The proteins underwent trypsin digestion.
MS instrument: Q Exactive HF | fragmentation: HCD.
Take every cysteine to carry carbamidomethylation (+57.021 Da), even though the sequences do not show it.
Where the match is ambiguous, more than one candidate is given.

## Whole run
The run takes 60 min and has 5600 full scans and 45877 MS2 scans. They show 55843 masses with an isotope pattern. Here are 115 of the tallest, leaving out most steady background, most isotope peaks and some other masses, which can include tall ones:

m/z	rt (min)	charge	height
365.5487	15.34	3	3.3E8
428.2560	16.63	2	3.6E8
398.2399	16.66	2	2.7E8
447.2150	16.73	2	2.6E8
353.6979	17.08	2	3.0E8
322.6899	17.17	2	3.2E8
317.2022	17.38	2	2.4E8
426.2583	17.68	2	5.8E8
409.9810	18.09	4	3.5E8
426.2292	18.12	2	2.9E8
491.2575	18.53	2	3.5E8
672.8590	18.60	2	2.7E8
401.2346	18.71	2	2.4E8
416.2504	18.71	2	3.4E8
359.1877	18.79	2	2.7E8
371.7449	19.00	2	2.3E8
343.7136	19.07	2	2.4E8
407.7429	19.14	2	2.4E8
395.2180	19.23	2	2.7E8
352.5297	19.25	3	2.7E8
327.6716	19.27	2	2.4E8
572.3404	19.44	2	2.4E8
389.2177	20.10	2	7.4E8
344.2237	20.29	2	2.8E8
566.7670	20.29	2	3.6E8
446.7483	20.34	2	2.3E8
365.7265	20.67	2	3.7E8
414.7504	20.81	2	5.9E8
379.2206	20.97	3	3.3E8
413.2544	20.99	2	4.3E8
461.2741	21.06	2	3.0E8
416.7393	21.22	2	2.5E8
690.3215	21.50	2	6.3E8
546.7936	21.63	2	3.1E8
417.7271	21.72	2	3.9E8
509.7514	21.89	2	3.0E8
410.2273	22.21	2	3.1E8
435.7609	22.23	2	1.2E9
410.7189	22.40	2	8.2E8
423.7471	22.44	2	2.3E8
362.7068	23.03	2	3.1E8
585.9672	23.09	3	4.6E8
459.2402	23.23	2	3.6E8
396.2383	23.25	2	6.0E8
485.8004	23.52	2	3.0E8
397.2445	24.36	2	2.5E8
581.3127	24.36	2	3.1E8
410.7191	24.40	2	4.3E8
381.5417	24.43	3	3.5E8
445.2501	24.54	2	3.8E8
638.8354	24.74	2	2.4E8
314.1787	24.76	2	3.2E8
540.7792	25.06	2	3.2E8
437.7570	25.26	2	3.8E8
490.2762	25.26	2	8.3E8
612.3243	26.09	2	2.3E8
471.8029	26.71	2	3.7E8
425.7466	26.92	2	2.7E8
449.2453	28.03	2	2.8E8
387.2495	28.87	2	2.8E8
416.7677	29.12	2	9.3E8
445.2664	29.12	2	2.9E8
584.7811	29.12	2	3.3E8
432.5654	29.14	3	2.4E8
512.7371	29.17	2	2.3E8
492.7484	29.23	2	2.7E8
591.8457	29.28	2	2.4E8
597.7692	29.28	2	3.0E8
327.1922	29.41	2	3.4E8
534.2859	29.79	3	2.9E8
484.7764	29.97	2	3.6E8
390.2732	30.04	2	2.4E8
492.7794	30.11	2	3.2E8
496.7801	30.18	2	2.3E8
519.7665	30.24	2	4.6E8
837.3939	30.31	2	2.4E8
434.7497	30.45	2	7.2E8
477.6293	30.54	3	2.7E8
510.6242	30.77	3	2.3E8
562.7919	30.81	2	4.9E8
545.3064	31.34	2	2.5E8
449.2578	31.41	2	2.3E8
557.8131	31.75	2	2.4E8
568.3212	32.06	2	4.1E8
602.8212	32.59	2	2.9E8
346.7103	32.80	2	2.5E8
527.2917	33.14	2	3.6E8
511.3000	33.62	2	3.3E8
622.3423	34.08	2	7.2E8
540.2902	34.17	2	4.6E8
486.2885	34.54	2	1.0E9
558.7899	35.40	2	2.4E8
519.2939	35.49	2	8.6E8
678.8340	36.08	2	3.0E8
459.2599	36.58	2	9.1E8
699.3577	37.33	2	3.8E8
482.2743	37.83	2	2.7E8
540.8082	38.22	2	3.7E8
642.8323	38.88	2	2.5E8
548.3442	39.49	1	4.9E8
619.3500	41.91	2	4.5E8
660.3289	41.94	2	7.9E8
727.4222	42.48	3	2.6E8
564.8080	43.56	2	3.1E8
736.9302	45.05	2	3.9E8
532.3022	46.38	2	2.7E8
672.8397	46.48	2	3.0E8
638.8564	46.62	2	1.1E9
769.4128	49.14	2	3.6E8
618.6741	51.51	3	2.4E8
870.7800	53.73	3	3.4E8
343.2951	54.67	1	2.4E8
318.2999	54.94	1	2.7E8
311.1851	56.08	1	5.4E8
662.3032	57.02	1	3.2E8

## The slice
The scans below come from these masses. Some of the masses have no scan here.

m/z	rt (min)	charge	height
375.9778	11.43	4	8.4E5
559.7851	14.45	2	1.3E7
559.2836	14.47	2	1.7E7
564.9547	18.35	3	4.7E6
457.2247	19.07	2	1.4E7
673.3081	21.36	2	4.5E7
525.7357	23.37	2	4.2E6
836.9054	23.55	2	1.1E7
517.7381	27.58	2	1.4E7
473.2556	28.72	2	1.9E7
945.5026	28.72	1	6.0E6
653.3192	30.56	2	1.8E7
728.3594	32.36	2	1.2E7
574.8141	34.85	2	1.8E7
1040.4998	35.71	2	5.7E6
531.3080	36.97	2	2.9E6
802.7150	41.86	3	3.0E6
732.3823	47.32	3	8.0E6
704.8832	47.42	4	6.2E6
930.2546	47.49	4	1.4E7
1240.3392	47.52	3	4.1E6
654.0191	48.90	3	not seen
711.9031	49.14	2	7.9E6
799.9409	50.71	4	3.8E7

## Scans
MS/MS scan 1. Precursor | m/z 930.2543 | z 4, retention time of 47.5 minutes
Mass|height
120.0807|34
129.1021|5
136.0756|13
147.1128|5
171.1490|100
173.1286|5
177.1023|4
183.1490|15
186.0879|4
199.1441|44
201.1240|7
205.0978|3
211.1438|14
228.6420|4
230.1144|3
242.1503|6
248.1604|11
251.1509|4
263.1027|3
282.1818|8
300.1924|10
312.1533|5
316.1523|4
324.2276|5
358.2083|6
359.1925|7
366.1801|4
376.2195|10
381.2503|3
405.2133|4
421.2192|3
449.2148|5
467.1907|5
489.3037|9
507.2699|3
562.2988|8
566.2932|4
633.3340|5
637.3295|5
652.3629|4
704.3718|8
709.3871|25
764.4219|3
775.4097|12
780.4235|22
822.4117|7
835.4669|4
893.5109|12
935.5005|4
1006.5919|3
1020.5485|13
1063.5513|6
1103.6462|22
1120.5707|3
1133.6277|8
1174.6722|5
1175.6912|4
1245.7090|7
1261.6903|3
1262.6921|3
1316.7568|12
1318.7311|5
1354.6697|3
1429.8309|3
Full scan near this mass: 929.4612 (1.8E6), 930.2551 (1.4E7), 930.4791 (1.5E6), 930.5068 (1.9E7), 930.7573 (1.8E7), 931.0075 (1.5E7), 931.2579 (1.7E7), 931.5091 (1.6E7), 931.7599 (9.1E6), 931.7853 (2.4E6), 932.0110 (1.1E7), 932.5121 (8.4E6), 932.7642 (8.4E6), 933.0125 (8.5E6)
Peaks accounted for: 147.1128 -> y1+ +K, 248.1604 -> y2+ +T, 376.2195 -> y3+ +Q, 489.3037 -> y4+ +I, 652.3629 -> y5+ +Y, 709.3871 -> y6+ +G, 780.4235 -> y7+ +A, 893.5109 -> y8+ +L, 1006.5919 -> y9+ +L, 1103.6462 -> y10+ +P, 1174.6722 -> y11+ +A, 1245.7090 -> y12+ +A, 1316.7568 -> y13+ +A, 1429.8309 -> y14+ +L, 199.1441 -> b2+ +VV, 300.1924 -> b3+ +T, 764.4219 -> b7+, 835.4669 -> b8+ +A, 1020.5485 -> b10+ +GQ, 1133.6277 -> b11+ +I, 1261.6903 -> b12+ +Q, 129.1021 -> y1-H2O+, 358.2083 -> y3-H2O+, 359.1925 -> y3-NH3+, 282.1818 -> b3-H2O+, 381.2503 -> b4-H2O+, 171.1490 -> a2+, 173.1286 -> VT-CO internal, 177.1023 -> GF-CO internal, 183.1490 -> IP-CO internal, 186.0879 -> GQ internal, 201.1240 -> VT internal, 205.0978 -> GF internal, 211.1438 -> IP internal, 230.1144 -> QT internal, 242.1503 -> QI internal, 251.1509 -> LH internal, 263.1027 -> FD internal, 312.1533 -> PVD internal, 316.1523 -> TVD internal, 324.2276 -> PLL internal, 366.1801 -> DLH internal, 405.2133 -> YIQ internal, 449.2148 -> PVDH internal, 467.1907 -> GFFD internal, 562.2988 -> PVDHL internal, 633.3340 -> PVDHLA internal, 120.0807 -> Imm-F, 136.0756 -> Imm-Y, 1262.6921 -> b12+ isotope
First choice: VVTVDLHAGQIQGFFDIPVDHLAAAPLLAGYIQTK
ID confidence: firm, 99%
Other possibilities: none close

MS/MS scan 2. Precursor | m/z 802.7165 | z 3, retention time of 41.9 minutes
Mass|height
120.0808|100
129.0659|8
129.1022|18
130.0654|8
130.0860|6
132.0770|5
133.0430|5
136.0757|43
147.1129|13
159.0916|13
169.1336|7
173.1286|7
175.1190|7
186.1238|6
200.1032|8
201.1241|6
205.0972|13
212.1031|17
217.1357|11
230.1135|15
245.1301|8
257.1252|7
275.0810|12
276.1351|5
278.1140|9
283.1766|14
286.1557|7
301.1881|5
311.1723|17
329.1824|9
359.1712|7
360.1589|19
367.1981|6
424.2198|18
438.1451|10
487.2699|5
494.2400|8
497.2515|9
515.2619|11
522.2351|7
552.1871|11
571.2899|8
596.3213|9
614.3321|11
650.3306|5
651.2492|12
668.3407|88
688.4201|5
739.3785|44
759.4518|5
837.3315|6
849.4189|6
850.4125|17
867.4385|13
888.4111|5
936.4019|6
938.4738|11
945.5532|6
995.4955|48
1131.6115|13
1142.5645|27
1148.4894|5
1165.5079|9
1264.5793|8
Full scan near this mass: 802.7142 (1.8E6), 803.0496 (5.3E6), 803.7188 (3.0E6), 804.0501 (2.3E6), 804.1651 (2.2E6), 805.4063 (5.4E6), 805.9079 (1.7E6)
Peaks accounted for: 147.1129 -> y1+ +K, 367.1981 -> y3+ +GY, 424.2198 -> y4+ +G, 571.2899 -> y5+ +F, 668.3407 -> y6+ +P, 739.3785 -> y7+ +A, 867.4385 -> y8+ +Q, 938.4738 -> y9+ +A, 995.4955 -> y10+ +G, 1142.5645 -> y11+ +F, 129.0659 -> b2+ +AG, 230.1135 -> b3+ +T, 329.1824 -> b4+ +V, 515.2619 -> b5+ +W, 614.3321 -> b6+ +V, 888.4111 -> b8+ +NC, 1165.5079 -> b10+ +YN, 1264.5793 -> b11+ +V, 129.1022 -> y1-H2O+, 130.0860 -> y1-NH3+, 850.4125 -> y8-NH3+, 212.1031 -> b3-H2O+, 311.1723 -> b4-H2O+, 497.2515 -> b5-H2O+, 596.3213 -> b6-H2O+, 1148.4894 -> b10-NH3+, 301.1881 -> a4+, 487.2699 -> a5+, 173.1286 -> TV-CO internal, 200.1032 -> AQ internal, 201.1241 -> TV internal, 205.0972 -> FG internal, 217.1357 -> PF-CO internal, 245.1301 -> PF internal, 257.1252 -> GAQ internal, 275.0810 -> NC internal, 276.1351 -> FGA internal, 278.1140 -> YN internal, 286.1557 -> VW internal, 359.1712 -> PFGG internal, 438.1451 -> NCY internal, 522.2351 -> PFGGY internal, 552.1871 -> NCYN internal, 120.0808 -> Imm-F, 133.0430 -> Imm-C(cam), 136.0757 -> Imm-Y, 159.0916 -> Imm-W
First choice: AGTVWVNCYNVFGAQAPFGGYK
ID confidence: firm, 99%
Other possibilities: none close

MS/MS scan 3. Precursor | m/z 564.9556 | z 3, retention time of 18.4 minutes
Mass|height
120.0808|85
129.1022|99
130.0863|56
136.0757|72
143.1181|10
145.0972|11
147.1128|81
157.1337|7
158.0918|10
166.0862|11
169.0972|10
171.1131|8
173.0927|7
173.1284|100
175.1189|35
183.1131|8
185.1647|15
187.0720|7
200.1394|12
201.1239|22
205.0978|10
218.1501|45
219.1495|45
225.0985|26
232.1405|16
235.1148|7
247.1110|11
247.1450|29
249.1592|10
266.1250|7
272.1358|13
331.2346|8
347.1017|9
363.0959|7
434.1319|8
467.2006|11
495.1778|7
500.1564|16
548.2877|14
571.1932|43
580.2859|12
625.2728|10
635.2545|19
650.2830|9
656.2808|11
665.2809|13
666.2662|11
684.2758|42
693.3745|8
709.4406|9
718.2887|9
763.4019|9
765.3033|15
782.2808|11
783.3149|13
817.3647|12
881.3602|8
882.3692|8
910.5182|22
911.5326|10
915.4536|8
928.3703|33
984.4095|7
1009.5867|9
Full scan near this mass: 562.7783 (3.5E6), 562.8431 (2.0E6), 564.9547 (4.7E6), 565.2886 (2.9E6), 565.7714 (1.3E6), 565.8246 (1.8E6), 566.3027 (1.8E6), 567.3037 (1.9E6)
Peaks accounted for: 147.1128 -> y1+ +K, 218.1501 -> y2+ +A, 331.2346 -> y3+ +I, 709.4406 -> y6+ +HQL, 910.5182 -> y8+ +SN, 1009.5867 -> y9+ +V, 225.0985 -> b2+ +HS, 500.1564 -> b4+ +CD, 571.1932 -> b5+ +A, 684.2758 -> b6+ +L, 625.2728 -> b11++, 129.1022 -> y1-H2O+, 130.0863 -> y1-NH3+, 200.1394 -> y2-H2O+, 201.1239 -> y2-NH3+, 666.2662 -> b6-H2O+, 656.2808 -> a6+, 347.1017 -> CDA internal, 363.0959 -> SCD internal, 434.1319 -> SCDA internal, 467.2006 -> SNHQ internal
First choice: HSCDALVSNHQLIAK
ID confidence: firm, 99%
Other possibilities: none close

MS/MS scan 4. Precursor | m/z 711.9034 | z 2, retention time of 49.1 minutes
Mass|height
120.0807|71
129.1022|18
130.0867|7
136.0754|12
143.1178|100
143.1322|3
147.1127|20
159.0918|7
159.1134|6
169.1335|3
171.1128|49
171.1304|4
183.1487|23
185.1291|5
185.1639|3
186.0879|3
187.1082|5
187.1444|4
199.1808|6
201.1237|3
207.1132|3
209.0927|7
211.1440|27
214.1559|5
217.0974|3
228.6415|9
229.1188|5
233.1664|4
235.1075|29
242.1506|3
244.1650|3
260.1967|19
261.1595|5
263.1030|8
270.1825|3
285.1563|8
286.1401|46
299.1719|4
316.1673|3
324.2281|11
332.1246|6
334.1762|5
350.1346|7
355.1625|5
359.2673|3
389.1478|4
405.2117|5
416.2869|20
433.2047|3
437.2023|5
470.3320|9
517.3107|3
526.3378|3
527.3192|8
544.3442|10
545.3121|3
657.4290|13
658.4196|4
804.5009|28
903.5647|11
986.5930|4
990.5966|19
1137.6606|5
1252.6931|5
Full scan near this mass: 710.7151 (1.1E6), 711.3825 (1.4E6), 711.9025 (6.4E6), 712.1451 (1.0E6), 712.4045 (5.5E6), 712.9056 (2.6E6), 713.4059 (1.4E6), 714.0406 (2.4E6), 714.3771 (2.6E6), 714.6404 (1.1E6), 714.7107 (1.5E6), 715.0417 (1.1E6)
Peaks accounted for: 147.1127 -> y1+ +K, 260.1967 -> y2+ +L, 359.2673 -> y3+ +V, 416.2869 -> y4+ +G, 544.3442 -> y5+ +Q, 657.4290 -> y6+ +L, 804.5009 -> y7+ +F, 903.5647 -> y8+ +V, 990.5966 -> y9+ +S, 1137.6606 -> y10+ +F, 1252.6931 -> y11+ +D, 171.1128 -> b2+ +GL, 286.1401 -> b3+ +D, 433.2047 -> b4+ +F, 129.1022 -> y1-H2O+, 130.0867 -> y1-NH3+, 527.3192 -> y5-NH3+, 143.1178 -> a2+, 405.2117 -> a4+, 159.1134 -> SV-CO internal, 186.0879 -> QG internal, 187.1082 -> SV internal, 201.1237 -> LD-CO internal, 207.1132 -> FS-CO internal, 214.1559 -> LQ-CO internal, 217.0974 -> FS-H2O internal, 229.1188 -> LD internal, 233.1664 -> FL-CO internal, 235.1075 -> FS internal, 242.1506 -> LQ internal, 261.1595 -> FL internal, 263.1030 -> DF internal, 270.1825 -> GVL internal, 285.1563 -> QGV internal, 299.1719 -> LQG internal, 316.1673 -> FSV-H2O internal, 332.1246 -> DFS-H2O internal, 334.1762 -> FSV internal, 350.1346 -> DFS internal, 120.0807 -> Imm-F
First choice: GLDFSVFLQGVLK
ID confidence: firm, 99%
Other possibilities: none close

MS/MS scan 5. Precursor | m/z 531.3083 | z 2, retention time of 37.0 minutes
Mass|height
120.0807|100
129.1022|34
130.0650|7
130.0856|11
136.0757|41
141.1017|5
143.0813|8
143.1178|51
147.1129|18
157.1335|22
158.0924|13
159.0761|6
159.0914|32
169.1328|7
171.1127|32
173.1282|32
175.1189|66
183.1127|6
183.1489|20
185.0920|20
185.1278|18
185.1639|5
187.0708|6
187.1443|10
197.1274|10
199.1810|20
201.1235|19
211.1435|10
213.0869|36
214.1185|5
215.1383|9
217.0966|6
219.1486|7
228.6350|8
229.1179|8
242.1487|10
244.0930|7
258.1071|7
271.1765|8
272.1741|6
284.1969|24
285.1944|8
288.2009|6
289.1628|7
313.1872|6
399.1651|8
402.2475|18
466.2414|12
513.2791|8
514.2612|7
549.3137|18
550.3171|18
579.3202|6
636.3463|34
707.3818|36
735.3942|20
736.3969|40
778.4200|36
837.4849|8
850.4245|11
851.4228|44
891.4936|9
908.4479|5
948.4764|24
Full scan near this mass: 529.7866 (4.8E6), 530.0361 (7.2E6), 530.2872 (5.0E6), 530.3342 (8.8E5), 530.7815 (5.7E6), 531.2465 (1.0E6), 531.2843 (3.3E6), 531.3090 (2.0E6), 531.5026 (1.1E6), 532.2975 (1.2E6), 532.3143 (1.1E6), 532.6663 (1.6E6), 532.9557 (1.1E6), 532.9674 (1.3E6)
Peaks accounted for: 175.1189 -> y1+ +R, 466.2414 -> y4+ +FSG, 579.3202 -> y5+ +L, 636.3463 -> y6+ +G, 707.3818 -> y7+ +A, 778.4200 -> y8+ +A, 171.1127 -> b2+ +GL, 284.1969 -> b3+ +L, 158.0924 -> y1-NH3+, 143.1178 -> a2+, 242.1487 -> AGL internal, 313.1872 -> LAAG internal, 120.0807 -> Imm-F
First choice: GLLAAGLFSGR
ID confidence: firm, 99%
Other possibilities: none close

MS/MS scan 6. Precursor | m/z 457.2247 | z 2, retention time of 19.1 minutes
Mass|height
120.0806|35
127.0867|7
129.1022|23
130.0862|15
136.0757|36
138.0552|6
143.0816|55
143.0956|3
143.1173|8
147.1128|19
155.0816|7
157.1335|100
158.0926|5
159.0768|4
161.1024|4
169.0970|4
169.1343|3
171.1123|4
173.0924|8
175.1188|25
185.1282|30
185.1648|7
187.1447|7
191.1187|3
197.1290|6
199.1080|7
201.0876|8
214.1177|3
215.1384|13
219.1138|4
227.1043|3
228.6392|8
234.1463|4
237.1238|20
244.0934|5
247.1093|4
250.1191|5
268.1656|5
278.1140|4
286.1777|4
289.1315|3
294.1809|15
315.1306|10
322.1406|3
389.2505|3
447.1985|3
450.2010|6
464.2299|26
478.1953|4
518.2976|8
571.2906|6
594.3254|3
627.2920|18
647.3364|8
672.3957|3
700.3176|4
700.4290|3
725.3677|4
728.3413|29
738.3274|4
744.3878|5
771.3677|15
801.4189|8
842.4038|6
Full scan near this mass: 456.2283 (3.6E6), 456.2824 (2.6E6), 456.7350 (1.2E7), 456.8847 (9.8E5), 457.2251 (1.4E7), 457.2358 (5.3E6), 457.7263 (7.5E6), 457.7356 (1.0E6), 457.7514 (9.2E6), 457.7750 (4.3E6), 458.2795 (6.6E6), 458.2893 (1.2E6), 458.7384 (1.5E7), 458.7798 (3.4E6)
Peaks accounted for: 147.1128 -> y1+ +K, 294.1809 -> y2+ +F, 571.2906 -> y4+ +NY, 771.3677 -> y6+ +AE, 842.4038 -> y7+ +A, 143.0816 -> b2+ +AA, 214.1177 -> b3+ +A, 129.1022 -> y1-H2O+, 130.0862 -> y1-NH3+, 315.1306 -> AEN internal, 478.1953 -> AENY internal, 120.0806 -> Imm-F, 136.0757 -> Imm-Y
First choice: AAAENYFK
ID confidence: firm, 99%
Other possibilities: none close

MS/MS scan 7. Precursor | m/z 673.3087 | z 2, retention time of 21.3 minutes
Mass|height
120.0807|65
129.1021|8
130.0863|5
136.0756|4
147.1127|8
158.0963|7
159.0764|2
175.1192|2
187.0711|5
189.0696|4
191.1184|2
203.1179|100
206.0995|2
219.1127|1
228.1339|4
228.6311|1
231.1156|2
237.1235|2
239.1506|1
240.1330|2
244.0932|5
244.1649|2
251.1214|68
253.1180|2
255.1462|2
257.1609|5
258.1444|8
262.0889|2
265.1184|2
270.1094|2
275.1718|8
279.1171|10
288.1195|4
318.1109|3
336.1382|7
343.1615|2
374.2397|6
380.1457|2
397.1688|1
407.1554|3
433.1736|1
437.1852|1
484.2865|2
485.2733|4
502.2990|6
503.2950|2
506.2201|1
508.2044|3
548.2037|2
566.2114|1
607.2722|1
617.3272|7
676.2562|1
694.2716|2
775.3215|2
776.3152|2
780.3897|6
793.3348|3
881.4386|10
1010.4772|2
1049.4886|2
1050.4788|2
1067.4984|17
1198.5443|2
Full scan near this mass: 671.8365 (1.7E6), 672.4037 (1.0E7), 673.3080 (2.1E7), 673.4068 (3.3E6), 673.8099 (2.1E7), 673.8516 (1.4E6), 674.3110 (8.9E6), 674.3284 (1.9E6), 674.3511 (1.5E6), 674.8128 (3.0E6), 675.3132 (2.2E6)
Peaks accounted for: 147.1127 -> y1+ +K, 275.1718 -> y2+ +Q, 374.2397 -> y3+ +V, 502.2990 -> y4+ +Q, 617.3272 -> y5+ +D, 780.3897 -> y6+ +Y, 881.4386 -> y7+ +T, 1010.4772 -> y8+ +E, 1067.4984 -> y9+ +G, 1198.5443 -> y10+ +M, 279.1171 -> b2+ +FM, 336.1382 -> b3+ +G, 129.1021 -> y1-H2O+, 130.0863 -> y1-NH3+, 257.1609 -> y2-H2O+, 258.1444 -> y2-NH3+, 484.2865 -> y4-H2O+, 485.2733 -> y4-NH3+, 1049.4886 -> y9-H2O+, 1050.4788 -> y9-NH3+, 251.1214 -> a2+, 159.0764 -> GE-CO internal, 187.0711 -> GE internal, 189.0696 -> MG internal, 228.1339 -> QV internal, 237.1235 -> TY-CO internal, 244.0932 -> DQ internal, 265.1184 -> TY internal, 270.1094 -> GET-H2O internal, 288.1195 -> GET internal, 318.1109 -> MGE internal, 343.1615 -> DQV internal, 380.1457 -> TYD internal, 407.1554 -> YDQ internal, 508.2044 -> TYDQ internal, 120.0807 -> Imm-F, 136.0756 -> Imm-Y
First choice: FMGETYDQVQK
ID confidence: firm, 99%
Other possibilities: none close

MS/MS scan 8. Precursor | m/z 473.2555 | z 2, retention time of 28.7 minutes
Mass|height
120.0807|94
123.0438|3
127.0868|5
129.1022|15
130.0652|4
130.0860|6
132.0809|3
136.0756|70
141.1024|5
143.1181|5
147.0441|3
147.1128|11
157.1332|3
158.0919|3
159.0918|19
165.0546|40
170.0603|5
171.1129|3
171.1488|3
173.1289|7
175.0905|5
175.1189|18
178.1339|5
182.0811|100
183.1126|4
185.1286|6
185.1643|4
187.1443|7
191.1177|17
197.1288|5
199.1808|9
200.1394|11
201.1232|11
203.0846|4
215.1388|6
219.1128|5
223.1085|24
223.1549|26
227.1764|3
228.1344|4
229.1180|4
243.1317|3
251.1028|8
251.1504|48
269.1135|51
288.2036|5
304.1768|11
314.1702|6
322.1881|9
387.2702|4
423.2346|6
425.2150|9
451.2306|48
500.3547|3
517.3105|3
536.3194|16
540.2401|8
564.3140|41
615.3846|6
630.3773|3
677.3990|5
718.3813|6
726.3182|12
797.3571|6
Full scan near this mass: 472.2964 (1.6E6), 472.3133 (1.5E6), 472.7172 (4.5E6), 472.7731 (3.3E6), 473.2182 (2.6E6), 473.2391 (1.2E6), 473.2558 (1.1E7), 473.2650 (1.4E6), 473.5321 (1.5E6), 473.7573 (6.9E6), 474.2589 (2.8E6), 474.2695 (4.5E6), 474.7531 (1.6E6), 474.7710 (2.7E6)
Peaks accounted for: 182.0811 -> y1+ +Y, 269.1135 -> y2+ +S, 251.1504 -> b2+ +HL, 322.1881 -> b3+ +A, 451.2306 -> b4+ +E, 564.3140 -> b5+ +I, 677.3990 -> b6+ +I, 251.1028 -> y2-H2O+, 304.1768 -> b3-H2O+, 223.1549 -> a2+, 423.2346 -> a4+, 536.3194 -> a5+, 157.1332 -> LA-CO internal, 173.1289 -> IS-CO internal, 183.1126 -> IS-H2O internal, 185.1286 -> LA internal, 199.1808 -> II-CO internal, 201.1232 -> IS internal, 227.1764 -> II internal, 314.1702 -> LAE internal, 136.0756 -> Imm-Y
First choice: HLAEIISY
ID confidence: firm, 99%
Other possibilities: none close
Looks chimeric with: FAWDSYR [z=2] - 175.1189 -> y1+, 219.1128 -> b2+, 425.2150 -> y3+, 540.2401 -> y4+, 726.3182 -> y5+, 797.3571 -> y6+

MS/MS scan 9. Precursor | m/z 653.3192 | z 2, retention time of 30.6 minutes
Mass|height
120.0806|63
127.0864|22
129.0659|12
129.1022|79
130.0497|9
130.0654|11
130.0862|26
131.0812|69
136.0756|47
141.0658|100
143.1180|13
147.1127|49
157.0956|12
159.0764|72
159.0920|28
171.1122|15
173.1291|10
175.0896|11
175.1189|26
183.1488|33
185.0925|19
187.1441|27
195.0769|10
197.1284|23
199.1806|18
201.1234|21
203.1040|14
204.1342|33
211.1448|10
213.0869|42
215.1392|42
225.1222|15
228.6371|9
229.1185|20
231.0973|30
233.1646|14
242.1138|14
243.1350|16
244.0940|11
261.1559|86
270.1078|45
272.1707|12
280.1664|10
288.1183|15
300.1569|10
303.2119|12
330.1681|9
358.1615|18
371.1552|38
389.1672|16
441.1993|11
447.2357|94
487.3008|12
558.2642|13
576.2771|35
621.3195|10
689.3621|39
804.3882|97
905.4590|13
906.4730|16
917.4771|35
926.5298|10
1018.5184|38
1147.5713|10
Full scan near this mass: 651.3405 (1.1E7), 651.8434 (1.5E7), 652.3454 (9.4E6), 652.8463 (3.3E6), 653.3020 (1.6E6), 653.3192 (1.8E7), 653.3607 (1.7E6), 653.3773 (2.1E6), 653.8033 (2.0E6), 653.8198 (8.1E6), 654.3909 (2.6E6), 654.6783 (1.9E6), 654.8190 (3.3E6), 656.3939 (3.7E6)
Peaks accounted for: 147.1127 -> y1+ +K, 204.1342 -> y2+ +G, 261.1559 -> y3+ +G, 447.2357 -> y4+ +W, 576.2771 -> y5+ +E, 689.3621 -> y6+ +L, 804.3882 -> y7+ +D, 917.4771 -> y8+ +I, 1018.5184 -> y9+ +T, 1147.5713 -> y10+ +E, 159.0764 -> b2+ +GT, 288.1183 -> b3+ +E, 389.1672 -> b4+ +T, 129.1022 -> y1-H2O+, 130.0862 -> y1-NH3+, 558.2642 -> y5-H2O+, 141.0658 -> b2-H2O+, 270.1078 -> b3-H2O+, 371.1552 -> b4-H2O+, 131.0812 -> a2+, 187.1441 -> TI-CO internal, 197.1284 -> TI-H2O internal, 201.1234 -> ID-CO internal, 203.1040 -> TE-CO internal, 213.0869 -> TE-H2O internal, 215.1392 -> TI internal, 225.1222 -> LE-H2O internal, 229.1185 -> ID internal, 231.0973 -> TE internal, 243.1350 -> LE internal, 330.1681 -> TID internal, 358.1615 -> DLE internal, 159.0920 -> Imm-W
First choice: GTETIDLEWGGK
ID confidence: firm, 99%
Other possibilities: none close

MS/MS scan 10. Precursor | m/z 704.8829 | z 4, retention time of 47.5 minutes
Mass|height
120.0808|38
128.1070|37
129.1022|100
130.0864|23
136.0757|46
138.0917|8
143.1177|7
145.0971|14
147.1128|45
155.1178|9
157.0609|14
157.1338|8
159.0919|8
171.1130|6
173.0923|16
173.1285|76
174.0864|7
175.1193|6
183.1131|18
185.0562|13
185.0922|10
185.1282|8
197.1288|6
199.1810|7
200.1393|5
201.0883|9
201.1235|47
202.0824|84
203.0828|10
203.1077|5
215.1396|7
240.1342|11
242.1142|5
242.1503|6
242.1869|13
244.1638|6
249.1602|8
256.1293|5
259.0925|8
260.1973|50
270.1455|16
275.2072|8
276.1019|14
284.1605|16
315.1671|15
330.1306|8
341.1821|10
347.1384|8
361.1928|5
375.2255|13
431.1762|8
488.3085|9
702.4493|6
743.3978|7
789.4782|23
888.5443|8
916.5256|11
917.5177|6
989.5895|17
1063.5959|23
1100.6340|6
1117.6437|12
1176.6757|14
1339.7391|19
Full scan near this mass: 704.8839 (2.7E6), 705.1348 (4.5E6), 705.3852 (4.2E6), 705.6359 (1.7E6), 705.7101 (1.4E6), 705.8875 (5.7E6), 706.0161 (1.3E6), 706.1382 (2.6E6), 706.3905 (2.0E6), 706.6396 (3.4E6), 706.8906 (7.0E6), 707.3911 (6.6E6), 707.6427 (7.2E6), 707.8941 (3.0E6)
Peaks accounted for: 147.1128 -> y1+ +K, 260.1973 -> y2+ +I, 375.2255 -> y3+ +D, 488.3085 -> y4+ +I, 702.4493 -> y6+ +TL, 789.4782 -> y7+ +S, 888.5443 -> y8+ +V, 989.5895 -> y9+ +T, 1117.6437 -> y10+ +Q, 173.0923 -> b2+ +AT, 129.1022 -> y1-H2O+, 130.0864 -> y1-NH3+, 242.1869 -> y2-H2O+, 1100.6340 -> y10-NH3+, 256.1293 -> b3-H2O+, 145.0971 -> a2+
First choice: ATTVEELKAALEDAEKQTVSTLIDIK
ID confidence: good, 90%
Other possibilities: none close

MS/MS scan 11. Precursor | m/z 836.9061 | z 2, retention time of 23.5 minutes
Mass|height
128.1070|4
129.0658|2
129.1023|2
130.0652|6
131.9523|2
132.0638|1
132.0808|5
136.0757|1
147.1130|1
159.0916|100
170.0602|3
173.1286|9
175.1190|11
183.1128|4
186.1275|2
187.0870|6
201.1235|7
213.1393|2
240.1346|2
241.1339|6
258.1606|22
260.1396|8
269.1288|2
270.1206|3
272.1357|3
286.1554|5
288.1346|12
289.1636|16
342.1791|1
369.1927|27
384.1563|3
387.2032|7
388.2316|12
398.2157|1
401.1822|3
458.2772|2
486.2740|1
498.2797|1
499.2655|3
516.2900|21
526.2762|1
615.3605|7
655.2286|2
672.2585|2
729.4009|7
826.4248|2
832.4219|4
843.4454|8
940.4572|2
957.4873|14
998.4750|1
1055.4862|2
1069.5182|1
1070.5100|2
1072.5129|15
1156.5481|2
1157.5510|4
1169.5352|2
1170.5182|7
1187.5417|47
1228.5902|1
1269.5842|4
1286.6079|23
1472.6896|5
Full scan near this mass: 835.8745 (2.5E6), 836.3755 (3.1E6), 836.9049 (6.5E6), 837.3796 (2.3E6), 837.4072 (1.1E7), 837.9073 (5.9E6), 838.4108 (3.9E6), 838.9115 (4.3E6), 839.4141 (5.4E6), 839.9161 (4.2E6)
Peaks accounted for: 175.1190 -> y1+ +R, 289.1636 -> y2+ +N, 388.2316 -> y3+ +V, 516.2900 -> y4+ +Q, 615.3605 -> y5+ +V, 729.4009 -> y6+ +N, 843.4454 -> y7+ +N, 957.4873 -> y8+ +N, 1072.5129 -> y9+ +D, 1187.5417 -> y10+ +D, 1286.6079 -> y11+ +V, 1472.6896 -> y12+ +W, 201.1235 -> b2+ +VT, 387.2032 -> b3+ +W, 486.2740 -> b4+ +V, 272.1357 -> y2-NH3+, 498.2797 -> y4-H2O+, 499.2655 -> y4-NH3+, 826.4248 -> y7-NH3+, 940.4572 -> y8-NH3+, 1055.4862 -> y9-NH3+, 1169.5352 -> y10-H2O+, 1170.5182 -> y10-NH3+, 1269.5842 -> y11-NH3+, 183.1128 -> b2-H2O+, 369.1927 -> b3-H2O+, 173.1286 -> a2+, 458.2772 -> a4+, 258.1606 -> WV-CO internal, 260.1396 -> TW-CO internal, 286.1554 -> WV internal, 288.1346 -> TW internal, 342.1791 -> NVQ internal, 401.1822 -> WVD internal, 159.0916 -> Imm-W
First choice: VTWVDDNNNVQVNR
ID confidence: firm, 99%
Other possibilities: none close

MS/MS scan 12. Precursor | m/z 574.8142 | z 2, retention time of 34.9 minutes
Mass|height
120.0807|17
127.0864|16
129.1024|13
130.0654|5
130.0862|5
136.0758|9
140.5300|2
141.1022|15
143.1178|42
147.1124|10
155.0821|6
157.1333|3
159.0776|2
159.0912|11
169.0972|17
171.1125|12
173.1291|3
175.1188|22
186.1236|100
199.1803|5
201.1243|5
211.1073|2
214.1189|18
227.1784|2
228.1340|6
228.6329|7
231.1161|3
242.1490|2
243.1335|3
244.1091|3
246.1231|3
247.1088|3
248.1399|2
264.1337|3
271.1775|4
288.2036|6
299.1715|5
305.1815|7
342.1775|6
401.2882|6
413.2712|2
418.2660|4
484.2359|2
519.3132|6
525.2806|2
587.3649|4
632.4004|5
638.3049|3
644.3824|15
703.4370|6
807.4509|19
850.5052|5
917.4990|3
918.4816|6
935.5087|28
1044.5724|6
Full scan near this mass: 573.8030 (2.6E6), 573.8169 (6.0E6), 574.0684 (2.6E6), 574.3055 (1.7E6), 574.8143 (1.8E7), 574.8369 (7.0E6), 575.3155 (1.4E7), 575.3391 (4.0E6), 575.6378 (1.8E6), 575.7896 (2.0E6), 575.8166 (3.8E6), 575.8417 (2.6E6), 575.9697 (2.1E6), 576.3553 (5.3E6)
Peaks accounted for: 175.1188 -> y1+ +R, 288.2036 -> y2+ +I, 401.2882 -> y3+ +L, 587.3649 -> y4+ +W, 644.3824 -> y5+ +G, 807.4509 -> y6+ +Y, 935.5087 -> y7+ +Q, 214.1189 -> b2+ +NV, 342.1775 -> b3+ +Q, 271.1775 -> y2-NH3+, 918.4816 -> y7-NH3+, 186.1236 -> a2+, 228.1340 -> VQ internal, 244.1091 -> GW internal, 136.0758 -> Imm-Y, 159.0912 -> Imm-W
First choice: NVQYGWLIR
ID confidence: firm, 99%
Other possibilities: none close
Looks chimeric with: GLQFAITISAK [z=2] - 147.1124 -> y1+, 171.1125 -> b2+, 299.1715 -> b3+, 305.1815 -> y3+, 418.2660 -> y4+, 519.3132 -> y5+, 632.4004 -> y6+, 703.4370 -> y7+, 850.5052 -> y8+

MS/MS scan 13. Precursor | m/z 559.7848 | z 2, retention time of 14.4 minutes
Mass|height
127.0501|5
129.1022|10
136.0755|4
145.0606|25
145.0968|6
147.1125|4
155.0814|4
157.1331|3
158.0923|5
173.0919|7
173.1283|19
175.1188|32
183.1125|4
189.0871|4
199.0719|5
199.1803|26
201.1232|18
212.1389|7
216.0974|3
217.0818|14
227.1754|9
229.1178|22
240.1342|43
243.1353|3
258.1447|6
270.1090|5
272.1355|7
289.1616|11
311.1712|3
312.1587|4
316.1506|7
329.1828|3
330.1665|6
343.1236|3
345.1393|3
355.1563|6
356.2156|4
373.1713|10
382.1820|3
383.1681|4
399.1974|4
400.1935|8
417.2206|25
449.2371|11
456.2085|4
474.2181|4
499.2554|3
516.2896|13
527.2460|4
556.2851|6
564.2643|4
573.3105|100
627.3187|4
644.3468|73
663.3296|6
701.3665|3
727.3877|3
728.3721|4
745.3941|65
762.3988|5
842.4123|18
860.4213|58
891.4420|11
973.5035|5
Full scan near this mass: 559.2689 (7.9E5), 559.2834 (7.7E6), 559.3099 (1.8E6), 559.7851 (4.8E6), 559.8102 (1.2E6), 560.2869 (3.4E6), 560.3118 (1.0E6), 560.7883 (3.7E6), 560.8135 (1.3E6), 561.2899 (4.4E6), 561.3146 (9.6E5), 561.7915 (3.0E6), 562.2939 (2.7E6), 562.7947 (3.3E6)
Peaks accounted for: 175.1188 -> y1+ +R, 289.1616 -> y2+ +N, 417.2206 -> y3+ +Q, 516.2896 -> y4+ +V, 573.3105 -> y5+ +G, 644.3468 -> y6+ +A, 745.3941 -> y7+ +T, 860.4213 -> y8+ +D, 973.5035 -> y9+ +L, 145.0606 -> b2+ +GS, 258.1447 -> b3+ +L, 373.1713 -> b4+ +D, 474.2181 -> b5+ +T, 158.0923 -> y1-NH3+, 272.1355 -> y2-NH3+, 400.1935 -> y3-NH3+, 556.2851 -> y5-NH3+, 627.3187 -> y6-NH3+, 727.3877 -> y7-H2O+, 728.3721 -> y7-NH3+, 842.4123 -> y8-H2O+, 127.0501 -> b2-H2O+, 240.1342 -> b3-H2O+, 456.2085 -> b5-H2O+, 527.2460 -> b6-H2O+, 145.0968 -> TA-CO internal, 155.0814 -> TA-H2O internal, 173.0919 -> TA internal, 173.1283 -> SL-CO internal, 183.1125 -> SL-H2O internal, 189.0871 -> DT-CO internal, 199.0719 -> DT-H2O internal, 201.1232 -> SL internal, 217.0818 -> DT internal, 229.1178 -> LD internal, 316.1506 -> SLD internal, 329.1828 -> TAGV internal, 330.1665 -> LDT internal, 345.1393 -> DTAG internal, 399.1974 -> GVQN internal
First choice: GSLDTAGVQNR selected as M+1
ID confidence: firm, 99%
Other possibilities: none close

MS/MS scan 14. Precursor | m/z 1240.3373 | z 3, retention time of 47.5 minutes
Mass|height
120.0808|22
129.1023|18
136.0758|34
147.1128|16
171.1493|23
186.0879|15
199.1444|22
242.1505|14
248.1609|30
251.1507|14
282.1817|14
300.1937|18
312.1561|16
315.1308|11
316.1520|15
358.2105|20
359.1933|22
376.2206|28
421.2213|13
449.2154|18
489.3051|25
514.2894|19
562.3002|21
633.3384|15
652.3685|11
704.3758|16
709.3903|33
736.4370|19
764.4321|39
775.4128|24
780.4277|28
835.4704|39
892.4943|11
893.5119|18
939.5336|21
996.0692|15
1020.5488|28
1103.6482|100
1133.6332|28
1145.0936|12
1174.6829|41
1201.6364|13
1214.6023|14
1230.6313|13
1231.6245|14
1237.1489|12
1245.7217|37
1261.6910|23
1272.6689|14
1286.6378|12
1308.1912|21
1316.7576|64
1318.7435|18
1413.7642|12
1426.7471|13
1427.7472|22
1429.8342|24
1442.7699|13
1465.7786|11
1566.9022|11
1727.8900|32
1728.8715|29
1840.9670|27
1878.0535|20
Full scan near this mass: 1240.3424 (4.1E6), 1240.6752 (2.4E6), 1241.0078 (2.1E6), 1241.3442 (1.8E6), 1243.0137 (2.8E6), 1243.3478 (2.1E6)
Peaks accounted for: 147.1128 -> y1+ +K, 248.1609 -> y2+ +T, 376.2206 -> y3+ +Q, 489.3051 -> y4+ +I, 652.3685 -> y5+ +Y, 709.3903 -> y6+ +G, 780.4277 -> y7+ +A, 893.5119 -> y8+ +L, 1103.6482 -> y10+ +PL, 1174.6829 -> y11+ +A, 1245.7217 -> y12+ +A, 1316.7576 -> y13+ +A, 1429.8342 -> y14+ +L, 1566.9022 -> y15+ +H, 1878.0535 -> y18+ +PVD, 939.5336 -> y18++, 996.0692 -> y19++ +I, 1413.7642 -> y26++, 199.1444 -> b2+ +VV, 300.1937 -> b3+ +T, 514.2894 -> b5+ +VD, 764.4321 -> b7+ +LH, 835.4704 -> b8+ +A, 892.4943 -> b9+ +G, 1020.5488 -> b10+ +Q, 1133.6332 -> b11+ +I, 1261.6910 -> b12+ +Q, 1465.7786 -> b14+ +GF, 1727.8900 -> b16+ +FD, 1840.9670 -> b17+ +I, 1145.0936 -> b21++, 1201.6364 -> b22++ +L, 1237.1489 -> b23++ +A, 1272.6689 -> b24++ +A, 1308.1912 -> b25++ +A, 129.1023 -> y1-H2O+, 358.2105 -> y3-H2O+, 359.1933 -> y3-NH3+, 282.1817 -> b3-H2O+, 171.1493 -> a2+, 736.4370 -> a7+, 186.0879 -> GQ internal, 242.1505 -> QI internal, 251.1507 -> LH internal, 312.1561 -> PVD internal, 316.1520 -> TVD internal, 449.2154 -> PVDH internal, 562.3002 -> PVDHL internal, 633.3384 -> PVDHLA internal, 120.0808 -> Imm-F, 136.0758 -> Imm-Y
First choice: VVTVDLHAGQIQGFFDIPVDHLAAAPLLAGYIQTK selected as M+1
ID confidence: firm, 99%
Other possibilities: none close

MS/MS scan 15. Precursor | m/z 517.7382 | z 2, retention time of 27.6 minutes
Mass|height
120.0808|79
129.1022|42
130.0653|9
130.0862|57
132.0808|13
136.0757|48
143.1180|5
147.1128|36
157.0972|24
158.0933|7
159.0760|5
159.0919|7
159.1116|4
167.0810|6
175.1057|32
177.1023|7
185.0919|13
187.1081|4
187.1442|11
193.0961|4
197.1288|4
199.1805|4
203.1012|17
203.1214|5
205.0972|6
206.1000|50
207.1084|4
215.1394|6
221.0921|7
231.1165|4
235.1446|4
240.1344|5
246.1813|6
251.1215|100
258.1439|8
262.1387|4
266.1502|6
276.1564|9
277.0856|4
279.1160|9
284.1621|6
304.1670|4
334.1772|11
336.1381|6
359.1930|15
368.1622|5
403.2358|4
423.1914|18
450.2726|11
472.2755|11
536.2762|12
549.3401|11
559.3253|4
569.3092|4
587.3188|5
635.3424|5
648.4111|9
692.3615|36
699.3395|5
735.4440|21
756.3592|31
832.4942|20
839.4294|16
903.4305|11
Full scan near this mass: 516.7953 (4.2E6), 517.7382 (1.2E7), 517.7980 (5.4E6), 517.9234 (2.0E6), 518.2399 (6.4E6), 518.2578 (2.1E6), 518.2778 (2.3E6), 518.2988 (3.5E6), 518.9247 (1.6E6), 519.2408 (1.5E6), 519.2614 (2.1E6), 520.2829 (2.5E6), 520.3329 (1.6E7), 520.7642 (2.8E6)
Peaks accounted for: 147.1128 -> y1+ +K, 276.1564 -> y2+ +E, 423.1914 -> y3+ +M[Oxidation], 536.2762 -> y4+ +L, 699.3395 -> y5+ +Y, 756.3592 -> y6+ +G, 903.4305 -> y7+ +F, 279.1160 -> b2+ +MF, 336.1381 -> b3+ +G, 129.1022 -> y1-H2O+, 130.0862 -> y1-NH3+, 258.1439 -> y2-H2O+, 359.1930 -> y3-CH4SO+, 472.2755 -> y4-CH4SO+, 635.3424 -> y5-CH4SO+, 692.3615 -> y6-CH4SO+, 839.4294 -> y7-CH4SO+, 251.1215 -> a2+, 177.1023 -> FG-CO internal, 193.0961 -> GY-CO internal, 205.0972 -> FG internal, 221.0921 -> GY internal, 277.0856 -> M[Oxidation]E internal, 334.1772 -> GYL internal, 368.1622 -> FGY internal, 120.0808 -> Imm-F, 136.0757 -> Imm-Y
First choice: MFGYLM[Oxidation]EK
ID confidence: firm, 99%
Other possibilities: none close

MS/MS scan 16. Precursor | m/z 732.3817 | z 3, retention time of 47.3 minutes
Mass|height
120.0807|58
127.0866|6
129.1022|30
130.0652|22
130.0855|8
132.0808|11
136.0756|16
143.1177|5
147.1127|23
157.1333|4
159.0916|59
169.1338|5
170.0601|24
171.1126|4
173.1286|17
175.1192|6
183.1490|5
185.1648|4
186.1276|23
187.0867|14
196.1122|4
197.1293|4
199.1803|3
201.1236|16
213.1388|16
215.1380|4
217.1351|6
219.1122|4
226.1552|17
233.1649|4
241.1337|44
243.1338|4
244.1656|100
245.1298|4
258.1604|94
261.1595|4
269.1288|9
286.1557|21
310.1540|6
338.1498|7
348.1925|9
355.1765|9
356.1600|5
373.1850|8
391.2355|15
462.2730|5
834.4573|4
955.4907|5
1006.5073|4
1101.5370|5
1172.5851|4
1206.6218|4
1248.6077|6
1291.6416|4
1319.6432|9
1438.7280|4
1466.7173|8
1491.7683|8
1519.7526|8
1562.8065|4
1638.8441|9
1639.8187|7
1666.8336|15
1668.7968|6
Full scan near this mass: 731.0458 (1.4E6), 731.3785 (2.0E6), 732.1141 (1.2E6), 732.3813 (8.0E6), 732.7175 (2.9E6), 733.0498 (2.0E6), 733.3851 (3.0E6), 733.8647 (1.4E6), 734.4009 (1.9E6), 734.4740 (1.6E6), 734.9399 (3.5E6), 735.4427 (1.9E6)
Peaks accounted for: 147.1127 -> y1+ +K, 244.1656 -> y2+ +P, 391.2355 -> y3+ +F, 462.2730 -> y4+ +A, 1006.5073 -> y8+, 1206.6218 -> y10+ +SI, 1491.7683 -> y13+ +GLD, 1562.8065 -> y14+ +A, 955.4907 -> y17++ +SLF, 286.1557 -> b2+ +WV, 373.1850 -> b3+ +S, 129.1022 -> y1-H2O+, 130.0855 -> y1-NH3+, 226.1552 -> y2-H2O+, 355.1765 -> b3-H2O+, 258.1604 -> a2+, 143.1177 -> GL-CO internal, 171.1126 -> GL internal, 173.1286 -> SL-CO internal, 201.1236 -> SL internal, 217.1351 -> FP-CO internal, 219.1122 -> FA internal, 233.1649 -> LF-CO internal, 245.1298 -> FP internal, 261.1595 -> LF internal, 348.1925 -> SLF internal, 120.0807 -> Imm-F, 159.0916 -> Imm-W
First choice: WVSLFAGLDSIRDCIAFPK
ID confidence: firm, 99%
Other possibilities: none close

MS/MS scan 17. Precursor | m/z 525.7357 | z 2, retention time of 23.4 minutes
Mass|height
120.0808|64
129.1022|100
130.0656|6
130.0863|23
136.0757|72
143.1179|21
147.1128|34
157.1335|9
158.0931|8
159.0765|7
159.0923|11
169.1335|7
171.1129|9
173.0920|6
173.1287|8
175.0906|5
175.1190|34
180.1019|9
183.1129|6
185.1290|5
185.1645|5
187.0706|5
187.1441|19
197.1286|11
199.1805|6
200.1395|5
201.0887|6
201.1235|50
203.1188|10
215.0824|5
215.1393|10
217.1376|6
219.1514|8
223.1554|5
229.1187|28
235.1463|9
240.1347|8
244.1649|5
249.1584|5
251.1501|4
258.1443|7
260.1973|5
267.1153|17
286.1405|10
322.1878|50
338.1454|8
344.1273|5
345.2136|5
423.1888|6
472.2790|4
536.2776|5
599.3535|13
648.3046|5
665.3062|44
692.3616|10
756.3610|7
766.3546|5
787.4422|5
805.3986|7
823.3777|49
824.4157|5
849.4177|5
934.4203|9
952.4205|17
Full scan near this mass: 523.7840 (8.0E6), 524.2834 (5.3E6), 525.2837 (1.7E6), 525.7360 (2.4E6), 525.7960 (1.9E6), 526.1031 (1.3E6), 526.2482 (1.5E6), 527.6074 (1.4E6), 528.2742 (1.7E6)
Relative to scan 15, the neutral mass is about 15.99 Da heavier. The peaks in common include that scan's y1+, y3+, y4+ and y6+.
Peaks accounted for: 147.1128 -> y1+ +K, 423.1888 -> y3+ +M[Oxidation]E, 536.2776 -> y4+ +L, 756.3610 -> y6+ +GY, 129.1022 -> y1-H2O+, 130.0863 -> y1-NH3+, 258.1443 -> y2-H2O+, 472.2790 -> y4-CH4SO+, 692.3616 -> y6-CH4SO+, 267.1153 -> a2+, 120.0808 -> Imm-F, 136.0757 -> Imm-Y
First choice: M[Oxidation]FGYLM[Oxidation]EK
ID confidence: firm, 98%
Other possibilities: none close

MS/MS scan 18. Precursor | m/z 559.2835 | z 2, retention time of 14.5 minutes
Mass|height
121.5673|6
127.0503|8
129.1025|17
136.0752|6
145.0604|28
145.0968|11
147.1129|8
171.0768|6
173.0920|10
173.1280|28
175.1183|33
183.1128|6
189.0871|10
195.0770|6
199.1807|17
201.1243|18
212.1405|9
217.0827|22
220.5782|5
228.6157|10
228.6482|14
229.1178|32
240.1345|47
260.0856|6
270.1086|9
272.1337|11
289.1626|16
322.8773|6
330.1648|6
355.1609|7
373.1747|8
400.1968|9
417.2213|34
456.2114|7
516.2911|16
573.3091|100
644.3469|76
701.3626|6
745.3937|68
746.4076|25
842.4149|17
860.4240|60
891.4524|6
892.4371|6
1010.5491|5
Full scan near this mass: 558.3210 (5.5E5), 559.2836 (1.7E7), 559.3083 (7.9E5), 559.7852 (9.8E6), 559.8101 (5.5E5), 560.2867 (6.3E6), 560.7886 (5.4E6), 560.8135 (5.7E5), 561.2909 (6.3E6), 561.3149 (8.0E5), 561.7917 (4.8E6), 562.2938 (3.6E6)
Peaks accounted for: 175.1183 -> y1+ +R, 289.1626 -> y2+ +N, 417.2213 -> y3+ +Q, 516.2911 -> y4+ +V, 573.3091 -> y5+ +G, 644.3469 -> y6+ +A, 745.3937 -> y7+ +T, 860.4240 -> y8+ +D, 145.0604 -> b2+ +GS, 373.1747 -> b4+ +LD, 272.1337 -> y2-NH3+, 400.1968 -> y3-NH3+, 842.4149 -> y8-H2O+, 127.0503 -> b2-H2O+, 240.1345 -> b3-H2O+, 355.1609 -> b4-H2O+, 456.2114 -> b5-H2O+, 145.0968 -> TA-CO internal, 173.0920 -> TA internal, 173.1280 -> SL-CO internal, 183.1128 -> SL-H2O internal, 189.0871 -> DT-CO internal, 201.1243 -> SL internal, 217.0827 -> DT internal, 229.1178 -> LD internal, 330.1648 -> LDT internal
First choice: GSLDTAGVQNR
ID confidence: firm, 99%
Other possibilities: none close

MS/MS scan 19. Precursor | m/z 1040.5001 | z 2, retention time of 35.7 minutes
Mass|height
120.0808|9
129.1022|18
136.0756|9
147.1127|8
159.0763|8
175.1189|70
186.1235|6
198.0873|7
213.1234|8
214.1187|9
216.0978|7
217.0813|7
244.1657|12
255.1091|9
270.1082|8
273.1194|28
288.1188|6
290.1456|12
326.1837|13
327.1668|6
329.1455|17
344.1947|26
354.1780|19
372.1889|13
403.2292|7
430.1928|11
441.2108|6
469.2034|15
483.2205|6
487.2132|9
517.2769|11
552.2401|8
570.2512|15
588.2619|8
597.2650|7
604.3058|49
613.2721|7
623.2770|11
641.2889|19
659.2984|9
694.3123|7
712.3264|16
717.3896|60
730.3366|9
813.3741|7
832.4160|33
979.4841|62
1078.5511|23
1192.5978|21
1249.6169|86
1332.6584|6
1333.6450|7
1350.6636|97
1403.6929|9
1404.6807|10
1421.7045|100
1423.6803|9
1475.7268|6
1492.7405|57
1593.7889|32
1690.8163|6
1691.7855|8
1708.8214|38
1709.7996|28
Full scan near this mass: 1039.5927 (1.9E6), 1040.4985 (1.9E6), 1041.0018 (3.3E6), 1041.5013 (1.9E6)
Peaks accounted for: 175.1189 -> y1+ +R, 290.1456 -> y2+ +D, 403.2292 -> y3+ +L, 517.2769 -> y4+ +N, 604.3058 -> y5+ +S, 717.3896 -> y6+ +I, 832.4160 -> y7+ +D, 979.4841 -> y8+ +F, 1078.5511 -> y9+ +V, 1192.5978 -> y10+ +N, 1249.6169 -> y11+ +G, 1350.6636 -> y12+ +T, 1421.7045 -> y13+ +A, 1492.7405 -> y14+ +A, 1593.7889 -> y15+ +T, 1708.8214 -> y16+ +D, 159.0763 -> b2+ +GT, 216.0978 -> b3+ +G, 273.1194 -> b4+ +G, 372.1889 -> b5+ +V, 487.2132 -> b6+ +D, 588.2619 -> b7+ +T, 659.2984 -> b8+ +A, 730.3366 -> b9+ +A, 1332.6584 -> y12-H2O+, 1333.6450 -> y12-NH3+, 1403.6929 -> y13-H2O+, 1404.6807 -> y13-NH3+, 1690.8163 -> y16-H2O+, 1691.7855 -> y16-NH3+, 198.0873 -> b3-H2O+, 255.1091 -> b4-H2O+, 354.1780 -> b5-H2O+, 469.2034 -> b6-H2O+, 570.2512 -> b7-H2O+, 641.2889 -> b8-H2O+, 712.3264 -> b9-H2O+, 813.3741 -> b10-H2O+, 344.1947 -> a5+, 186.1235 -> NV-CO internal, 214.1187 -> NV internal, 217.0813 -> DT internal, 270.1082 -> DTA-H2O internal, 288.1188 -> DTA internal, 329.1455 -> GGVD internal, 430.1928 -> DISN internal, 120.0808 -> Imm-F
First choice: GTGGVDTAATGNVFDISNLDR
ID confidence: firm, 99%
Other possibilities: none close

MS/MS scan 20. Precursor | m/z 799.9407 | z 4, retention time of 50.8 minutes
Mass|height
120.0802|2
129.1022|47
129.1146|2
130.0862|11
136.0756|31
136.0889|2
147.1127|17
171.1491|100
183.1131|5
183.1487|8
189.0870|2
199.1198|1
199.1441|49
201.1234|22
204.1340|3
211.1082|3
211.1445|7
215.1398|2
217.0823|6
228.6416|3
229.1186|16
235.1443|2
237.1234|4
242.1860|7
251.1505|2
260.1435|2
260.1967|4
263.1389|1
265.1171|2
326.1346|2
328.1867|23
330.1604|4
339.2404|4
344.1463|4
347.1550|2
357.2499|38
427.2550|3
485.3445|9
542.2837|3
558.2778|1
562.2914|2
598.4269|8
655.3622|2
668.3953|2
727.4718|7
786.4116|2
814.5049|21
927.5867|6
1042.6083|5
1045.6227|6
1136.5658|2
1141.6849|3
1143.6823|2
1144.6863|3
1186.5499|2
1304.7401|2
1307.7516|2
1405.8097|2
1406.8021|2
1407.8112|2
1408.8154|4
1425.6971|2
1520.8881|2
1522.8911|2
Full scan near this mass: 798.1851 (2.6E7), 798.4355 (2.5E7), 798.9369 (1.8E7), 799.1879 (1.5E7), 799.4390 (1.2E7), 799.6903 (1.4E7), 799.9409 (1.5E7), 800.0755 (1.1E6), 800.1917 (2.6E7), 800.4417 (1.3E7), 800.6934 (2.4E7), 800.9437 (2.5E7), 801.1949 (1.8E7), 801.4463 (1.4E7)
Peaks accounted for: none made
First choice: unknown

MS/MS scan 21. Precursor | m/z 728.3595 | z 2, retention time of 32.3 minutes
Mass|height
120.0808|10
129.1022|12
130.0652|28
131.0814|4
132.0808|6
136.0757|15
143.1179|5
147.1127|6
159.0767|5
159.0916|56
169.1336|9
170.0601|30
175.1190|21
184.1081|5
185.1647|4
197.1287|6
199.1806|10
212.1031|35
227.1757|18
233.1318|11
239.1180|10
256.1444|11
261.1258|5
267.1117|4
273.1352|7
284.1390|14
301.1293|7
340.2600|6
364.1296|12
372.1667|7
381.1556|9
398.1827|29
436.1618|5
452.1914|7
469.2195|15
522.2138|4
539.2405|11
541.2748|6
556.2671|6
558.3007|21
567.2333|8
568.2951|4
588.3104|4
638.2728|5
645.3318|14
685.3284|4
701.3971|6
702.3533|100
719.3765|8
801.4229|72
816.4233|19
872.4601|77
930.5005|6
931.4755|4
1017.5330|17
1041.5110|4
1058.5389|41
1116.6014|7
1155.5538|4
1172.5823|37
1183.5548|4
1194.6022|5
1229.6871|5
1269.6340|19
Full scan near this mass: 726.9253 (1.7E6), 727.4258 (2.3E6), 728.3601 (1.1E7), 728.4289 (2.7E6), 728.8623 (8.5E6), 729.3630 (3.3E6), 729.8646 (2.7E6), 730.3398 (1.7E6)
Peaks accounted for: 175.1190 -> y1+ +R, 558.3007 -> y5+, 645.3318 -> y6+ +S, 702.3533 -> y7+ +G, 801.4229 -> y8+ +V, 872.4601 -> y9+ +A, 1058.5389 -> y10+ +W, 1172.5823 -> y11+ +N, 1269.6340 -> y12+ +P, 284.1390 -> b2+ +WP, 398.1827 -> b3+ +N, 541.2748 -> y5-NH3+, 685.3284 -> y7-NH3+, 1041.5110 -> y10-NH3+, 1155.5538 -> y11-NH3+, 381.1556 -> b3-NH3+, 567.2333 -> b4-NH3+, 638.2728 -> b5-NH3+, 256.1444 -> a2+, 184.1081 -> PN-CO internal, 212.1031 -> PN internal, 273.1352 -> NW-CO internal, 301.1293 -> NW internal, 372.1667 -> NWA internal, 469.2195 -> PNWA internal, 159.0916 -> Imm-W
First choice: WPNWAVGSPNTAR
ID confidence: firm, 99%
Other possibilities: none close
Looks chimeric with: ILLVSGTALAASPSR [z=2] - 227.1757 -> b2+, 340.2600 -> b3+, 588.3104 -> y6+, 701.3971 -> y7+, 930.5005 -> y10+, 1017.5330 -> y11+, 1116.6014 -> y12+, 1229.6871 -> y13+

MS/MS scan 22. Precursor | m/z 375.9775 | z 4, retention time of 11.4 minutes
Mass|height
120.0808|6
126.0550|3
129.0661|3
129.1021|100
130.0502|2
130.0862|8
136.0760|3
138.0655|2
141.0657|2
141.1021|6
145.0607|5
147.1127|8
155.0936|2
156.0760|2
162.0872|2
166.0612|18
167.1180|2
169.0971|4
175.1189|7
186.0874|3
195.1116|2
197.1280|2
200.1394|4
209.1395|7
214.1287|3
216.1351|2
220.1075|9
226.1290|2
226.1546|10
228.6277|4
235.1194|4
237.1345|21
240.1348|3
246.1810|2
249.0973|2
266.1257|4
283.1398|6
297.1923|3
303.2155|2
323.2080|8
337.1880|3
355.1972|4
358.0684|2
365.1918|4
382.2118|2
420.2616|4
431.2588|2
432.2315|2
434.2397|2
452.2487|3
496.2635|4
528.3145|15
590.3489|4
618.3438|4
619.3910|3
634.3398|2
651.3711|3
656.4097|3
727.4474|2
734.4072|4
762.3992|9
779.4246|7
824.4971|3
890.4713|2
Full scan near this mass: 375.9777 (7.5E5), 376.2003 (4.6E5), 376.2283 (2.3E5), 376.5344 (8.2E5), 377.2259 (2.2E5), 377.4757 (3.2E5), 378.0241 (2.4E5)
Peaks accounted for: 147.1127 -> y1+ +K, 246.1810 -> y2+ +V, 431.2588 -> y4+ +GQ, 216.1351 -> y4++, 528.3145 -> y5+ +P, 656.4097 -> y6+ +K, 727.4474 -> y7+ +A, 824.4971 -> y8+ +P, 130.0502 -> b1+ +[Acetyl]-S, 355.1972 -> b3+ +KP, 452.2487 -> b4+ +P, 129.1021 -> y1-H2O+, 130.0862 -> y1-NH3+, 240.1348 -> b2-H2O+, 337.1880 -> b3-H2O+, 169.0971 -> b3-H2O++, 434.2397 -> b4-H2O+
First choice: [Acetyl]-SKPPPKPAKPGQVK
ID confidence: firm, 99%
Other possibilities: none close

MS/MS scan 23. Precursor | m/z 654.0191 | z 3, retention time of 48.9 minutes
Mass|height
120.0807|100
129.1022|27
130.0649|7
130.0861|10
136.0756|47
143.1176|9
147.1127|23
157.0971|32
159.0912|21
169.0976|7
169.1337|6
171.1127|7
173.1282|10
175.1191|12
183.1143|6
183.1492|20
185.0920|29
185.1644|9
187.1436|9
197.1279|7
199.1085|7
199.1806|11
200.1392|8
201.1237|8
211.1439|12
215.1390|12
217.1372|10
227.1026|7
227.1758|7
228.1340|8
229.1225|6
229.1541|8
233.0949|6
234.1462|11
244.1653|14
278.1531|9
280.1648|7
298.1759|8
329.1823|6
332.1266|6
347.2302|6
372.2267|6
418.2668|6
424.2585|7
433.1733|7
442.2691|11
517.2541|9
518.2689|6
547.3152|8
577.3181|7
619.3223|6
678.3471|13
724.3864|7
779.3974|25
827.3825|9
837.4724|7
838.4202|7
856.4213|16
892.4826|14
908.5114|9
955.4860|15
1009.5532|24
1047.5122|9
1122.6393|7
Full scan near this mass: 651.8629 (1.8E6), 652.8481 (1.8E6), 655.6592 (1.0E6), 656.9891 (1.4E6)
Peaks accounted for: 147.1127 -> y1+ +K, 234.1462 -> y2+ +S, 347.2302 -> y3+ +I, 418.2668 -> y4+ +A, 547.3152 -> y5+ +E, 678.3471 -> y6+ +M, 779.3974 -> y7+ +T, 892.4826 -> y8+ +L, 856.4213 -> b8+, 955.4860 -> b9+ +V, 129.1022 -> y1-H2O+, 130.0861 -> y1-NH3+, 201.1237 -> y4-NH3++, 838.4202 -> b8-H2O+, 332.1266 -> MEA internal, 433.1733 -> TMEA internal, 159.0912 -> Imm-W
First choice: WPLATGTEVLLTMEAISK
ID confidence: firm, 99%
Other possibilities: none close

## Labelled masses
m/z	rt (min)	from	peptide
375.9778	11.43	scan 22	[Acetyl]-SKPPPKPAKPGQVK
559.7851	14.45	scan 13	GSLDTAGVQNR selected as M+1
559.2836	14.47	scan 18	GSLDTAGVQNR
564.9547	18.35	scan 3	HSCDALVSNHQLIAK
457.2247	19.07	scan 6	AAAENYFK
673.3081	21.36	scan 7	FMGETYDQVQK
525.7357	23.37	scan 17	M[Oxidation]FGYLM[Oxidation]EK
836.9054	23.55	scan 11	VTWVDDNNNVQVNR
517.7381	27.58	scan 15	MFGYLM[Oxidation]EK
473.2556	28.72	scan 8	HLAEIISY
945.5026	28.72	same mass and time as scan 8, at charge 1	HLAEIISY
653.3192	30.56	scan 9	GTETIDLEWGGK
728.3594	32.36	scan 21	WPNWAVGSPNTAR
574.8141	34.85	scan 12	NVQYGWLIR
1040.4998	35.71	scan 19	GTGGVDTAATGNVFDISNLDR
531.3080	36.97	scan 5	GLLAAGLFSGR
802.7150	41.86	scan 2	AGTVWVNCYNVFGAQAPFGGYK
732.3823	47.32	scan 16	WVSLFAGLDSIRDCIAFPK
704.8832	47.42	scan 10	ATTVEELKAALEDAEKQTVSTLIDIK
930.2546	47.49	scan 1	VVTVDLHAGQIQGFFDIPVDHLAAAPLLAGYIQTK
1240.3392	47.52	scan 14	VVTVDLHAGQIQGFFDIPVDHLAAAPLLAGYIQTK selected as M+1
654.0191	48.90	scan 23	WPLATGTEVLLTMEAISK
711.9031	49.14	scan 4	GLDFSVFLQGVLK
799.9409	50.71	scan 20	unknown